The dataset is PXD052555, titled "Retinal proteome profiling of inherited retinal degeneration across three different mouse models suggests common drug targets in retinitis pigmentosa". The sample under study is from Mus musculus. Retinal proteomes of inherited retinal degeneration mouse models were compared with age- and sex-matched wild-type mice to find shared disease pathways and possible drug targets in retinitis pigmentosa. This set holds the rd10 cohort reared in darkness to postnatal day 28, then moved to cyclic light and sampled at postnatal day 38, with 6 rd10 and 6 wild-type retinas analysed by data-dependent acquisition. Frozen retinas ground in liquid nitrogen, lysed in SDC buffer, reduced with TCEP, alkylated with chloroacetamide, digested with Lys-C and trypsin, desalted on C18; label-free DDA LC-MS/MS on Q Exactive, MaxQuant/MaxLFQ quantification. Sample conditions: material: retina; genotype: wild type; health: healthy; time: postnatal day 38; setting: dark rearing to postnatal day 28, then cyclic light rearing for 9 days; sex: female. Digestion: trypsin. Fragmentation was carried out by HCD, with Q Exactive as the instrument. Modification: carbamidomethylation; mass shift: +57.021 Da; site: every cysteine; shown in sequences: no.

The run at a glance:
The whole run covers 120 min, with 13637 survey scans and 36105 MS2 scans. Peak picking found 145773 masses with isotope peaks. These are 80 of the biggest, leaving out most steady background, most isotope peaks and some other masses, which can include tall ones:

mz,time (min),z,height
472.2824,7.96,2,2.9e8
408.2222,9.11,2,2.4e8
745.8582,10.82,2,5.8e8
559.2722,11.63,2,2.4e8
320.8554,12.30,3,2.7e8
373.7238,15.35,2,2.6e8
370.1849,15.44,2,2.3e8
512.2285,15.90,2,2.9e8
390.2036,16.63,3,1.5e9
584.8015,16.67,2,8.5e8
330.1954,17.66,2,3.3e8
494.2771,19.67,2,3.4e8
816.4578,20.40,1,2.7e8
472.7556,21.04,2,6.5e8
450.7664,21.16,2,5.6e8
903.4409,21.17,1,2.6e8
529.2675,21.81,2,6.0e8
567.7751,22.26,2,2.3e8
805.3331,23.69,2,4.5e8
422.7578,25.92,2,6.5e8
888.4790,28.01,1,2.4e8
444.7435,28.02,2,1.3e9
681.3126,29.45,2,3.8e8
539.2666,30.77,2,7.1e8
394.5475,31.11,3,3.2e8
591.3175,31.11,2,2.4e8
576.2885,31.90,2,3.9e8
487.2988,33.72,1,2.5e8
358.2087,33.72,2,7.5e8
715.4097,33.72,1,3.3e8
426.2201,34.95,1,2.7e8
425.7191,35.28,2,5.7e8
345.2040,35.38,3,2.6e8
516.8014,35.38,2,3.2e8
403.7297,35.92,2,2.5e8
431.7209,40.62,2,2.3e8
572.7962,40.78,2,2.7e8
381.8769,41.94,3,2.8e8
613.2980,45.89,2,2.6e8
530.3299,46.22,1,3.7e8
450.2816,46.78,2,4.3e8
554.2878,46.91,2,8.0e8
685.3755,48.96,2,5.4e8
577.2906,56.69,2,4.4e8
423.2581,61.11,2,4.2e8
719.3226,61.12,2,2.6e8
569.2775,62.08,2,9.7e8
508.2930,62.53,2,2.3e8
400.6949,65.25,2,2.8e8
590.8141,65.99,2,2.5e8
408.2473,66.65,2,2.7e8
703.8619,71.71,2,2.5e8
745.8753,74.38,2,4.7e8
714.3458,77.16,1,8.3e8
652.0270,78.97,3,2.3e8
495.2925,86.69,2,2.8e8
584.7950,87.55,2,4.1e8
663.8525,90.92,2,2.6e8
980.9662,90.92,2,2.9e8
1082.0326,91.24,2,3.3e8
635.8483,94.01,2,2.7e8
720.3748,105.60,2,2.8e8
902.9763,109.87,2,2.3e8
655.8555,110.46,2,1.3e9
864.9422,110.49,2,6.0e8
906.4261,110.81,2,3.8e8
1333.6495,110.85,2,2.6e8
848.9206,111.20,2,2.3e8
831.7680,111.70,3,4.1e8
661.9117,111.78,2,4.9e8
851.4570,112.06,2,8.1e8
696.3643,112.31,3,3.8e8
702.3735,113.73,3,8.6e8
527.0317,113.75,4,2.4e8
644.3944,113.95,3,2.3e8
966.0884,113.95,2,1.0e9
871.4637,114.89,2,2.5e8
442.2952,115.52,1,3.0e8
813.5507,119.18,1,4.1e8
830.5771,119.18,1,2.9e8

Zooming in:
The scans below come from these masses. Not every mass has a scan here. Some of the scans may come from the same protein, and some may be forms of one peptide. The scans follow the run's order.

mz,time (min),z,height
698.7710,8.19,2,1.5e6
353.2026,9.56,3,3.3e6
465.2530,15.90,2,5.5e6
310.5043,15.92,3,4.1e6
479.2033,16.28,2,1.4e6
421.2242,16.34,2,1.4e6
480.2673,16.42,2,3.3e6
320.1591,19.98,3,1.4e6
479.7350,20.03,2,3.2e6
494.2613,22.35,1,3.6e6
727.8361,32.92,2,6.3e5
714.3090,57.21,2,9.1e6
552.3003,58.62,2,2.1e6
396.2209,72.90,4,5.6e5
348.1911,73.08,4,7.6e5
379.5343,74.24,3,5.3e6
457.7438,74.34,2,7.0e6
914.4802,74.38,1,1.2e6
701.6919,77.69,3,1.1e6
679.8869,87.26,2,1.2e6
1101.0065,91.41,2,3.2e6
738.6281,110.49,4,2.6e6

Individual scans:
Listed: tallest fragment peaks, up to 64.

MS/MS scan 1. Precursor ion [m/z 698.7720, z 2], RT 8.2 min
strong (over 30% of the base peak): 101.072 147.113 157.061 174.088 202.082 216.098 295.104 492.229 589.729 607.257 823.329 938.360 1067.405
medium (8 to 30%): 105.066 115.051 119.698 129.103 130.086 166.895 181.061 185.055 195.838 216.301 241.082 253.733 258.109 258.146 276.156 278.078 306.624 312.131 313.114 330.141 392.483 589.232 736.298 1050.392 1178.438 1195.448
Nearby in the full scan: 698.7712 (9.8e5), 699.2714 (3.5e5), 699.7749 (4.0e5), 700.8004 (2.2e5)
Shortlist:
1. NSQEDSEDSEEK (prob. 0.99)
Identified fragments:
1067.405,y9
938.360,y8
101.072,imm(Q)
202.082,b2
823.329,y7
607.257,y5
492.229,y4
589.729,y10-NH3++
174.088,a2
147.113,y1
216.098,int(SQ)
276.156,y2
330.141,b3
1050.392,y9-NH3
589.232,y10-H2O++
1195.448,y10
313.114,b3-NH3
736.298,y6
130.086,y1-NH3
129.103,y1-H2O
312.131,b3-H2O
1178.438,y10-NH3
258.109,int(QE)
185.055,b2-NH3
258.146,y2-H2O

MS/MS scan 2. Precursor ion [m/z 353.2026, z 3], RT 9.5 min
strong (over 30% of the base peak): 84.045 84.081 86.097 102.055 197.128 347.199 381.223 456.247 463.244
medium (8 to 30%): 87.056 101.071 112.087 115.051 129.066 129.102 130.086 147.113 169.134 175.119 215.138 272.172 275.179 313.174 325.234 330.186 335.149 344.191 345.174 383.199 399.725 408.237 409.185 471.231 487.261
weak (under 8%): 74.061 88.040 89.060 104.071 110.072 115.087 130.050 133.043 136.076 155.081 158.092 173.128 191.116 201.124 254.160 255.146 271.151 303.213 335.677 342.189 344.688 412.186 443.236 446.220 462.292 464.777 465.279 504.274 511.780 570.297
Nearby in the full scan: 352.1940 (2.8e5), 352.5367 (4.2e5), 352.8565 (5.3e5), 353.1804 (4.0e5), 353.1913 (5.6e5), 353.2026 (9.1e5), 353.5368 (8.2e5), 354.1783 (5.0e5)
Shortlist:
1. EIRPVCRK (prob. 0.99)
Identified fragments:
347.199,p-H2O+++
86.097,imm(L/I)
381.223,b3-H2O
84.081,imm(K-NH3)
84.045,imm(E-H2O)
463.244,y3
197.128,int(PV)
456.247,b7++
102.055,a1
147.113,y1
408.237,y6++
129.102,y1-H2O
130.086,y1-NH3
112.087,imm(R-NH3)
215.138,a2
399.725,y6-NH3++
330.186,y5++
169.134,int(PV-CO)
303.213,y2
446.220,y3-NH3
464.777,y7++
465.279,y7++ iso1
74.061,y1++
133.043,imm(C(cam))
191.116,b3-H2O++
254.160,int(RP)
Looks chimeric with: NRAEVSQPR, charge 3, m/z 352.86; its peaks: y1 175.119, b2 271.151, y2 272.172, b3 342.189, b4 471.231, y4 487.261, b5 570.297

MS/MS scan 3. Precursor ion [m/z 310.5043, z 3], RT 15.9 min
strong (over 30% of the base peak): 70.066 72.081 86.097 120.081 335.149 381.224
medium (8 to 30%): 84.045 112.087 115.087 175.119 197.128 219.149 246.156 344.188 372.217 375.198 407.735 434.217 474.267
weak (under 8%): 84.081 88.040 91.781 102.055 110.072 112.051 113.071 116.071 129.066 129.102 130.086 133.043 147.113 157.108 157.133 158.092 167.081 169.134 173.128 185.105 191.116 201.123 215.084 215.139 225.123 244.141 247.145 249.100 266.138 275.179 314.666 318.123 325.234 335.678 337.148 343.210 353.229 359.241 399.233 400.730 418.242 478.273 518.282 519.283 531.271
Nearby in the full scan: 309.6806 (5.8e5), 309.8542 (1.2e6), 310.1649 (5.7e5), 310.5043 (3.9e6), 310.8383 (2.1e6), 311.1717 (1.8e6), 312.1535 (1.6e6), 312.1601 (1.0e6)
Relative to scan 2, this peptide measures about 128.09 Da lighter. Shifted by that mass, divided by the ion's charge: that scan's y2 to 175.119 (y1 here), y3 to 335.149 (y2 here), y5++ to 266.138 (y4++ here), y6++ to 344.188 (y5++ here), y7++ to 400.730 (y6++ here).
Shortlist:
1. EIRPVCR (prob. 0.99)
Identified fragments:
70.066,imm(P)
381.224,b3-H2O
86.097,imm(L/I)
335.149,y2
72.081,imm(V)
175.119,y1
197.128,int(PV)
344.188,y5++
112.087,imm(R-NH3)
84.045,imm(E-H2O)
434.217,y3
318.123,y2-NH3
169.134,int(PV-CO)
266.138,y4++
531.271,y4
158.092,y1-NH3
102.055,a1
353.229,int(RPV)
400.730,y6++
399.233,b3
191.116,b3-H2O++
133.043,imm(C(cam))
335.678,y5-NH3++
478.273,b4-H2O
225.123,b2-H2O
215.139,a2
157.108,y1-H2O

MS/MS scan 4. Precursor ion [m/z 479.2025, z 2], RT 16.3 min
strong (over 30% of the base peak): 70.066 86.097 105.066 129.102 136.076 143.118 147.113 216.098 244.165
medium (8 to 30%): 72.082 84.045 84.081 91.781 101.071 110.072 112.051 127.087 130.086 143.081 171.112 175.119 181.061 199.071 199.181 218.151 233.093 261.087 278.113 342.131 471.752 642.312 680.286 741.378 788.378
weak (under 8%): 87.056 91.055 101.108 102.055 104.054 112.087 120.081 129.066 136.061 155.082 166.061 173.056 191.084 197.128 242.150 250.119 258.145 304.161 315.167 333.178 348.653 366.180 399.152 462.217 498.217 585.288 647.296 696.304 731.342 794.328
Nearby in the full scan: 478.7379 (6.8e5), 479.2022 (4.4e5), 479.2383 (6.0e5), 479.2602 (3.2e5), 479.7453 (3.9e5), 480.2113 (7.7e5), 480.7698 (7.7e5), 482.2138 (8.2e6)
Shortlist:
1. YNSMEDAK (prob. 0.99)
Identified fragments:
136.076,imm(Y)
147.113,y1
129.102,y1-H2O
84.081,imm(K-NH3)
218.151,y2
130.086,y1-NH3
680.286,y6
84.045,imm(E-H2O)
261.087,b2-NH3
278.113,b2
315.167,y3-H2O
102.055,imm(E)
462.217,y4
333.178,y3
87.056,imm(N)
104.054,imm(M)
794.328,y7
250.119,a2
101.108,imm(K)

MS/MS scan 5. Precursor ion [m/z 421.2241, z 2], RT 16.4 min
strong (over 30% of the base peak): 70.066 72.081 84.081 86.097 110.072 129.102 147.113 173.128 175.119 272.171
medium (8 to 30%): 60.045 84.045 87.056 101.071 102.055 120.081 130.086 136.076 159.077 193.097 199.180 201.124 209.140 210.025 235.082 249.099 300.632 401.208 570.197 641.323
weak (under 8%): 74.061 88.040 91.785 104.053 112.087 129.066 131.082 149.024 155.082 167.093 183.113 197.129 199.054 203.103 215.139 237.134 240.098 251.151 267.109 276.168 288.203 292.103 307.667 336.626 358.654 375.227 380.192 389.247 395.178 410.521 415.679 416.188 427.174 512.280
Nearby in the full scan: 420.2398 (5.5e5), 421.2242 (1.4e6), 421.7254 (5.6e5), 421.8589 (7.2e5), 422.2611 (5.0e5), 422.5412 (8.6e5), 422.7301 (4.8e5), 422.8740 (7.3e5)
Shortlist:
1. SIEHLDK (prob. 0.50)
Identified fragments:
173.128,a2
86.097,imm(L/I)
84.081,imm(K-NH3)
147.113,y1
129.102,y1-H2O
110.072,imm(H)
130.086,y1-NH3
84.045,imm(E-H2O)
102.055,imm(E)
201.124,b2
60.045,a1
641.323,y5
183.113,b2-H2O
375.227,y3
88.040,imm(D)
380.192,int(IEH)
512.280,y4

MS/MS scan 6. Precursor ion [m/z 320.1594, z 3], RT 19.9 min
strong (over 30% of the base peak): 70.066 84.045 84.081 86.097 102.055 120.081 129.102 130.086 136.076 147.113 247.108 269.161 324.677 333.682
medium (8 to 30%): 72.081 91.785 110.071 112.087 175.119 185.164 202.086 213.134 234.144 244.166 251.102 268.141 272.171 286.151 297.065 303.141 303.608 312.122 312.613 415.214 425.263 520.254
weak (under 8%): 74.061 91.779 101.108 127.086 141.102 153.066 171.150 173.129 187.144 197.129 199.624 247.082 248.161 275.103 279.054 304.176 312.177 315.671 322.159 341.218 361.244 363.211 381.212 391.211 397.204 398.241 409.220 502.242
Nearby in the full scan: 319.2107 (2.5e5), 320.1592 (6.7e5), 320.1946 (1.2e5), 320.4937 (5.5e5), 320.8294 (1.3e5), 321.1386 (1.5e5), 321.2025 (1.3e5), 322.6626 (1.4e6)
Shortlist:
1. EYERFSK (prob. 0.99)
Identified fragments:
136.076,imm(Y)
84.081,imm(K-NH3)
129.102,y1-H2O
84.045,imm(E-H2O)
102.055,a1
269.161,y4++
324.677,y5-H2O++
333.682,y5++
147.113,y1
120.081,imm(F)
130.086,y1-NH3
112.087,imm(R-NH3)
415.214,y6++
234.144,y2
520.254,int(ERFS)
74.061,y1++
101.108,imm(K)
391.211,int(RFS)
381.212,y3
275.103,b2-H2O

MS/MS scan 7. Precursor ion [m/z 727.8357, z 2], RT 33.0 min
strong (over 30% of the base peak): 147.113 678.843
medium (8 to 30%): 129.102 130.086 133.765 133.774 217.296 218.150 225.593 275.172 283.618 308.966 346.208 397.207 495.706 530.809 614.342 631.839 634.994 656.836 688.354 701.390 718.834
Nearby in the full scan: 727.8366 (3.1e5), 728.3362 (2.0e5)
Shortlist: none found

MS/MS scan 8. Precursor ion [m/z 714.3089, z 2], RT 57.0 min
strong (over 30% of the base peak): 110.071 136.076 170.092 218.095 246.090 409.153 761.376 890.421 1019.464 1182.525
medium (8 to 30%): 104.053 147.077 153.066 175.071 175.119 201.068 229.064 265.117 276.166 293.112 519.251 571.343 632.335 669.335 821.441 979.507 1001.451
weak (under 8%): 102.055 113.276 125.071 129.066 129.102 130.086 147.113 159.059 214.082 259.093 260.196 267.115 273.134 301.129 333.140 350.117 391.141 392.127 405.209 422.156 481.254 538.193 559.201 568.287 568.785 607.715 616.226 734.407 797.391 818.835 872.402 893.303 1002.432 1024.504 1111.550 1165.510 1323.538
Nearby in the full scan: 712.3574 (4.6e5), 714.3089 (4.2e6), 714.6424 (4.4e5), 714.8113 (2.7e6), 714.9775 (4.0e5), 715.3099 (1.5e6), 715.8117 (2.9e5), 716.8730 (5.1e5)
Shortlist:
1. NMYEEEINETR (prob. 0.99)
Identified fragments:
218.095,a2
1182.525,y9
1019.464,y8
136.076,imm(Y)
890.421,y7
246.090,b2
409.153,b3
761.376,y6
519.251,y4
276.166,y2
632.335,y5
293.112,int(YE)
175.119,y1
104.053,imm(M)
1001.451,y8-H2O
265.117,int(YE-CO)
229.064,b2-NH3
102.055,imm(E)
1002.432,y8-NH3
405.209,y3
872.402,y7-H2O
392.127,b3-NH3
259.093,int(EE)
422.156,int(YEE)
391.141,b3-H2O
538.193,b4
Looks chimeric with: HYECSTDHSNLQPYFSR, charge 3, m/z 714.31; its peaks: b2 301.129, y5 669.335, y6 797.391, b7 893.303, y9 1111.550

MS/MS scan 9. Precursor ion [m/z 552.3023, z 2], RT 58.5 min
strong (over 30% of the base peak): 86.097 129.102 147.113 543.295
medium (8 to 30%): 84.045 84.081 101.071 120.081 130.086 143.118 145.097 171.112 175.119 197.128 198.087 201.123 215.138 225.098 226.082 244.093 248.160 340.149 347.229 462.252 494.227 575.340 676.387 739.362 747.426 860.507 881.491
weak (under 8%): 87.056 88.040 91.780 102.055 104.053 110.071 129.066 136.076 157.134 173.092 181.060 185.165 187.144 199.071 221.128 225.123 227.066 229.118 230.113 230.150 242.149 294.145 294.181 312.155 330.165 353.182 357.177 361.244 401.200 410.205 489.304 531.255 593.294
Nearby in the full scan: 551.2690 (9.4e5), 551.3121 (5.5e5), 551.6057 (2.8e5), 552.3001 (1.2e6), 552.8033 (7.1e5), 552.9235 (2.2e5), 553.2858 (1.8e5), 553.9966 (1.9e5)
Shortlist:
1. QDLATLDVTK (prob. 0.99)
Identified fragments:
86.097,imm(L/I)
129.102,y1-H2O
543.295,p-H2O++
147.113,y1
101.071,a1
84.081,imm(K-NH3)
676.387,y6
84.045,imm(Q-NH3)
747.426,y7
130.086,y1-NH3
248.160,y2
340.149,b3-NH3
244.093,b2
215.138,int(TL)
201.123,int(VT)
197.128,int(TL-H2O)
226.082,b2-H2O
347.229,y3
145.097,int(AT-CO)
860.507,y8
462.252,y4
739.362,b7-H2O
575.340,y5
173.092,int(AT)
330.165,int(TLD)
227.066,b2-NH3
312.155,int(TLD-H2O)
357.177,b3
229.118,int(DL)
187.144,int(TL-CO)
230.150,y2-H2O
410.205,b4-H2O
401.200,int(DLAT)
88.040,imm(D)

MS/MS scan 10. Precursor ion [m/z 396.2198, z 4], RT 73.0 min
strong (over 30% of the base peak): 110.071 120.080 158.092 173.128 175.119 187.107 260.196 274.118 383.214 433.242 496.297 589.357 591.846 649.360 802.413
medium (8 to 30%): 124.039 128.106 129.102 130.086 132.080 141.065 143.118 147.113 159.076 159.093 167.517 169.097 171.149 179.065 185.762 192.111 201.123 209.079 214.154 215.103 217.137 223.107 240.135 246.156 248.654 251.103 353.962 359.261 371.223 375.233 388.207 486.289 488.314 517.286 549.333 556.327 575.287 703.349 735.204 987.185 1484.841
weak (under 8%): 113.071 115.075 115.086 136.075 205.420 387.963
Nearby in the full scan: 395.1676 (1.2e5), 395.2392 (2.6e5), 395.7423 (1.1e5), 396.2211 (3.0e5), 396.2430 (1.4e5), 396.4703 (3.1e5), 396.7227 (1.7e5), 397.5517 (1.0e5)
Shortlist:
1. NAVDAFRVNVIHAR (prob. 0.99)
Identified fragments:
383.214,y3
649.360,y11++
158.092,a2
591.846,y10++
175.119,y1
120.080,imm(F)
110.071,imm(H)
433.242,y11+++
496.297,y4
556.327,y9++
371.223,y9+++
246.156,y2
192.111,y3++
517.286,int(FRVN)
248.654,y4++

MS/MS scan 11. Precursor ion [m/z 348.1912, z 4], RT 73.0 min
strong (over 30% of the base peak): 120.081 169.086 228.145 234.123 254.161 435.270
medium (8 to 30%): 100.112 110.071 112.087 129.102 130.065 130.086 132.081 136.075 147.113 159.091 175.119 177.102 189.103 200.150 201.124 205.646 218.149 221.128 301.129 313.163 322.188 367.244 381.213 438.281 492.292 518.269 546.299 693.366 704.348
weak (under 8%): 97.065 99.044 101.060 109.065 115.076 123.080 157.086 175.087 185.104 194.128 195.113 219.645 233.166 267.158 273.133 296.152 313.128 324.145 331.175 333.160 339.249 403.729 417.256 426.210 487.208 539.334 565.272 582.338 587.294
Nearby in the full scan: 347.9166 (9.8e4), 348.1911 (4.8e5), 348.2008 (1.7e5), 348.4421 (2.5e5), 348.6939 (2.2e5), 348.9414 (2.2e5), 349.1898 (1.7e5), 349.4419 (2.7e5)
Shortlist:
1. PRLATFWHYAK (prob. 0.99)
Identified fragments:
120.081,imm(F)
254.161,b2
110.071,imm(H)
159.091,imm(W)
201.124,y2-NH3
136.075,imm(Y)
129.102,y1-H2O
147.113,y1
130.086,y1-NH3
381.213,y3
438.281,b4
175.119,b3-H2O++
518.269,y4
704.348,y5
112.087,imm(R-NH3)
367.244,b3
218.149,y2
339.249,a3
487.208,int(WHY)
426.210,y6++
539.334,b5
219.645,b4++

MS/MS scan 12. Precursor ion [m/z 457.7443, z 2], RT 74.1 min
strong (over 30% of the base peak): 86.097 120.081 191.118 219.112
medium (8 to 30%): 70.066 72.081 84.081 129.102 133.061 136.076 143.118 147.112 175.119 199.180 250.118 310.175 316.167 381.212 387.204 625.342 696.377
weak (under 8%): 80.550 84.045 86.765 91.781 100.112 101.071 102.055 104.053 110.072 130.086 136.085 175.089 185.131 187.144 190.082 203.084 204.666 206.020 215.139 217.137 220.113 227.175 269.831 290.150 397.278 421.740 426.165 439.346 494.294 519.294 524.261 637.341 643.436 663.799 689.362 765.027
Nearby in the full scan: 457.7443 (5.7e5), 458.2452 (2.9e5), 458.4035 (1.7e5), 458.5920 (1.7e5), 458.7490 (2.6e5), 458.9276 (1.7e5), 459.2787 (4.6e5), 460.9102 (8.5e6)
Shortlist:
1. AFAMIAYK (prob. 0.99)
Identified fragments:
120.081,imm(F)
86.097,imm(L/I)
191.118,a2
219.112,b2
136.076,imm(Y)
129.102,y1-H2O
84.081,imm(K-NH3)
696.377,y6
316.167,int(AMI)
310.175,y2
147.112,y1
381.212,y3
387.204,int(AMIA)
625.342,y5
130.086,y1-NH3
494.294,y4
290.150,b3
175.089,int(AM-CO)
203.084,int(AM)
104.053,imm(M)

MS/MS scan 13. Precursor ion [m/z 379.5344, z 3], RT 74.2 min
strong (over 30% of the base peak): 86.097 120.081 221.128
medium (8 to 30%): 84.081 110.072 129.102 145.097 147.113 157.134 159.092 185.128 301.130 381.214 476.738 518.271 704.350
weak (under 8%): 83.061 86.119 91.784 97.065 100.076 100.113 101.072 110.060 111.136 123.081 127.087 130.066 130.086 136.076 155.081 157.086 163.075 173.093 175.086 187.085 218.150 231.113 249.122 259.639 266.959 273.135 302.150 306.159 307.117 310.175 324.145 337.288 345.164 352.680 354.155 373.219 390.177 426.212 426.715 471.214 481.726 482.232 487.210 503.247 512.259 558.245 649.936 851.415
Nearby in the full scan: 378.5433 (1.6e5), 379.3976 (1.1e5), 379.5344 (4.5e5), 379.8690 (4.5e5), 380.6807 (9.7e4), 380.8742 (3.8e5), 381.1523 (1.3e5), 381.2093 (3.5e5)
Against scan 11, the neutral mass is about 253.15 Da lighter. The peaks in common include that scan's y1, y2, y3, y4, y5 and y6++. Moved by the same mass: that scan's b4 to 185.128 (b2 here).
Shortlist:
1. LATFWHYAK (prob. 0.99)
Identified fragments:
86.097,imm(L/I)
221.128,int(TF-CO)
120.081,imm(F)
157.134,a2
704.350,y5
129.102,y1-H2O
159.092,imm(W)
84.081,imm(K-NH3)
518.271,y4
110.072,imm(H)
147.113,y1
145.097,int(AT-CO)
301.130,int(HY)
381.214,y3
185.128,b2
476.738,y7++
324.145,int(WH)
173.093,int(AT)
851.415,y6
130.086,y1-NH3
218.150,y2
471.214,int(FWH)
487.210,int(WHY)
352.680,y5++
273.135,int(HY-CO)
426.212,y6++
512.259,y8++
136.076,imm(Y)
231.113,int(TF-H2O)
249.122,int(TF)
503.247,y8-H2O++
558.245,int(WHYA)
155.081,int(AT-H2O)
259.639,y4++

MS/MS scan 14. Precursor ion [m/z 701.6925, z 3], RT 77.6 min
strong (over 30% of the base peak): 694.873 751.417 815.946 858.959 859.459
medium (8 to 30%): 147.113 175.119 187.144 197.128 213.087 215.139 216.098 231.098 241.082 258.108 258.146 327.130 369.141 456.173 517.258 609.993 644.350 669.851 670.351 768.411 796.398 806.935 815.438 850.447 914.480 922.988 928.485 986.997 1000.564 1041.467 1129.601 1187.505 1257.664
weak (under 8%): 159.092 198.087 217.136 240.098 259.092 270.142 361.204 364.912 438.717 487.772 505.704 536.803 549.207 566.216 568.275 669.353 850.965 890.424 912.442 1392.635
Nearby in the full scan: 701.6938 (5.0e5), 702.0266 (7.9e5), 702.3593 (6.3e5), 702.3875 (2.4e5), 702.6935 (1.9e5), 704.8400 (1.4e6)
Shortlist:
1. EEQSQITSQVTGQIGWRR (prob. 0.90)
Identified fragments:
694.873,y12++
751.417,y13++
859.459,y15++ iso1
858.959,y15++
815.946,y14++ iso1
815.438,y14++
369.141,b3-H2O
922.988,y16++
644.350,y11++
241.082,b2-H2O
806.935,y14-NH3++
175.119,y1
456.173,b4-H2O
258.146,int(VTG)
850.447,y15-NH3++
197.128,int(IT-H2O)
914.480,y16-NH3++
231.098,a2
258.108,int(EQ)
215.139,int(IT)
216.098,int(QS)
187.144,int(IT-CO)
536.803,y9++
259.092,b2
198.087,int(QS-H2O)
240.098,int(EQ-H2O)
159.092,imm(W)

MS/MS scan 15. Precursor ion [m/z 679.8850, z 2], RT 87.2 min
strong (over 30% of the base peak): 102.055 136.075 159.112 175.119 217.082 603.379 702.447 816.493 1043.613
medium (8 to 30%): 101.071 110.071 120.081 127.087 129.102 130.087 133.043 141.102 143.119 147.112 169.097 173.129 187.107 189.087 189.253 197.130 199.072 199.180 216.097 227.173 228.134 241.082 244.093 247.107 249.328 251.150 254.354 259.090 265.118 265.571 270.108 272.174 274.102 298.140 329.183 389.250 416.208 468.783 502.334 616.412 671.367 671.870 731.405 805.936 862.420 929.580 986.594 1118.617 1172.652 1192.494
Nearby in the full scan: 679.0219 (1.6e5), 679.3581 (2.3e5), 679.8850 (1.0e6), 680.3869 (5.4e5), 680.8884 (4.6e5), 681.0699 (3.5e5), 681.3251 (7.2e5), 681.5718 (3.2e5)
Shortlist:
1. VSEGGLNVTLTIR (prob. 0.99)
Identified fragments:
603.379,y5
816.493,y7
102.055,imm(E)
1043.613,y10
159.112,a2
175.119,y1
702.447,y6
217.082,int(SE)
187.107,b2
389.250,y3
671.870,p-NH3++ iso1
298.140,b3-H2O
169.097,b2-H2O
671.367,p-NH3++
1172.652,y11
502.334,y4
986.594,y9
189.087,int(SE-CO)
274.102,int(SEG)
199.072,int(SE-H2O)
228.134,int(LN)
929.580,y8
244.093,int(EGG)

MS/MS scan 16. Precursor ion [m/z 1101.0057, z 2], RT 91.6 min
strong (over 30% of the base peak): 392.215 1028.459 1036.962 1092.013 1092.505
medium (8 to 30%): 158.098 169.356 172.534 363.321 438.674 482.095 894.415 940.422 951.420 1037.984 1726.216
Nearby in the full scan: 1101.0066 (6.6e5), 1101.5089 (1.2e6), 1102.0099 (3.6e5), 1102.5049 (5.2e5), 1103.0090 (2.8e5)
Shortlist: unassigned

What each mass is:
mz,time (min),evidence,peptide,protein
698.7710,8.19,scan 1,NSQEDSEDSEEK,Nucks1
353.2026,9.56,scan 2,EIRPVCRK,Ddx39b (or a close relative)
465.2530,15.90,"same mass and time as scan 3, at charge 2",EIRPVCR,Ddx39b (or a close relative)
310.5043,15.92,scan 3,EIRPVCR,Ddx39b (or a close relative)
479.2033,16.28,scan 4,YNSMEDAK,Txndc5
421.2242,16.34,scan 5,SIEHLDK (uncertain),"Memo1, if the peptide is right"
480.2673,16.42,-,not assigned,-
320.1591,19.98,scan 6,EYERFSK,Ddx39b (or a close relative)
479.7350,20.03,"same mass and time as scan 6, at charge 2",EYERFSK,Ddx39b (or a close relative)
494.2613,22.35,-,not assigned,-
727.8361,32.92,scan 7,not assigned,-
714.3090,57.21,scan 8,NMYEEEINETR,Lmnb1
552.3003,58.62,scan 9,QDLATLDVTK,Eif2s3x (or a close relative)
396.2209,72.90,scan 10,NAVDAFRVNVIHAR,Ap2m1
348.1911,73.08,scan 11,PRLATFWHYAK,Atp5mg
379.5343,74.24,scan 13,LATFWHYAK,Atp5mg
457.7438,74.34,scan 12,AFAMIAYK,Pcbp3
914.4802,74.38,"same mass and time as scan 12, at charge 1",AFAMIAYK,Pcbp3
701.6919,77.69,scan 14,EEQSQITSQVTGQIGWRR,Ap2m1
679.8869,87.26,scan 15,VSEGGLNVTLTIR,Pcbp3
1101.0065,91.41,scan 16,not assigned,-
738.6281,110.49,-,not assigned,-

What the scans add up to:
- Scans 2, 3 and 6: 3 peptides of Spliceosome RNA helicase Ddx39b (Ddx39b, Q9Z1N5). These scans cover residues 132-138 and 234-241 of its 428 residues. Each could also come from a close relative.
- Scans 10 and 14: 2 peptides of AP-2 complex subunit mu (Ap2m1, P84091). These scans cover residues 27-40 and 146-163 of its 435 residues.
- Scans 11 and 13: 2 peptides of ATP synthase F(0) complex subunit g, mitochondrial (Atp5mg, Q9CPQ8). These scans cover residues 25-35 of its 103 residues.
- Scans 12 and 15: 2 peptides of Poly(rC)-binding protein 3 (Pcbp3, P57722). These scans cover residues 37-49 and 103-110 of its 371 residues.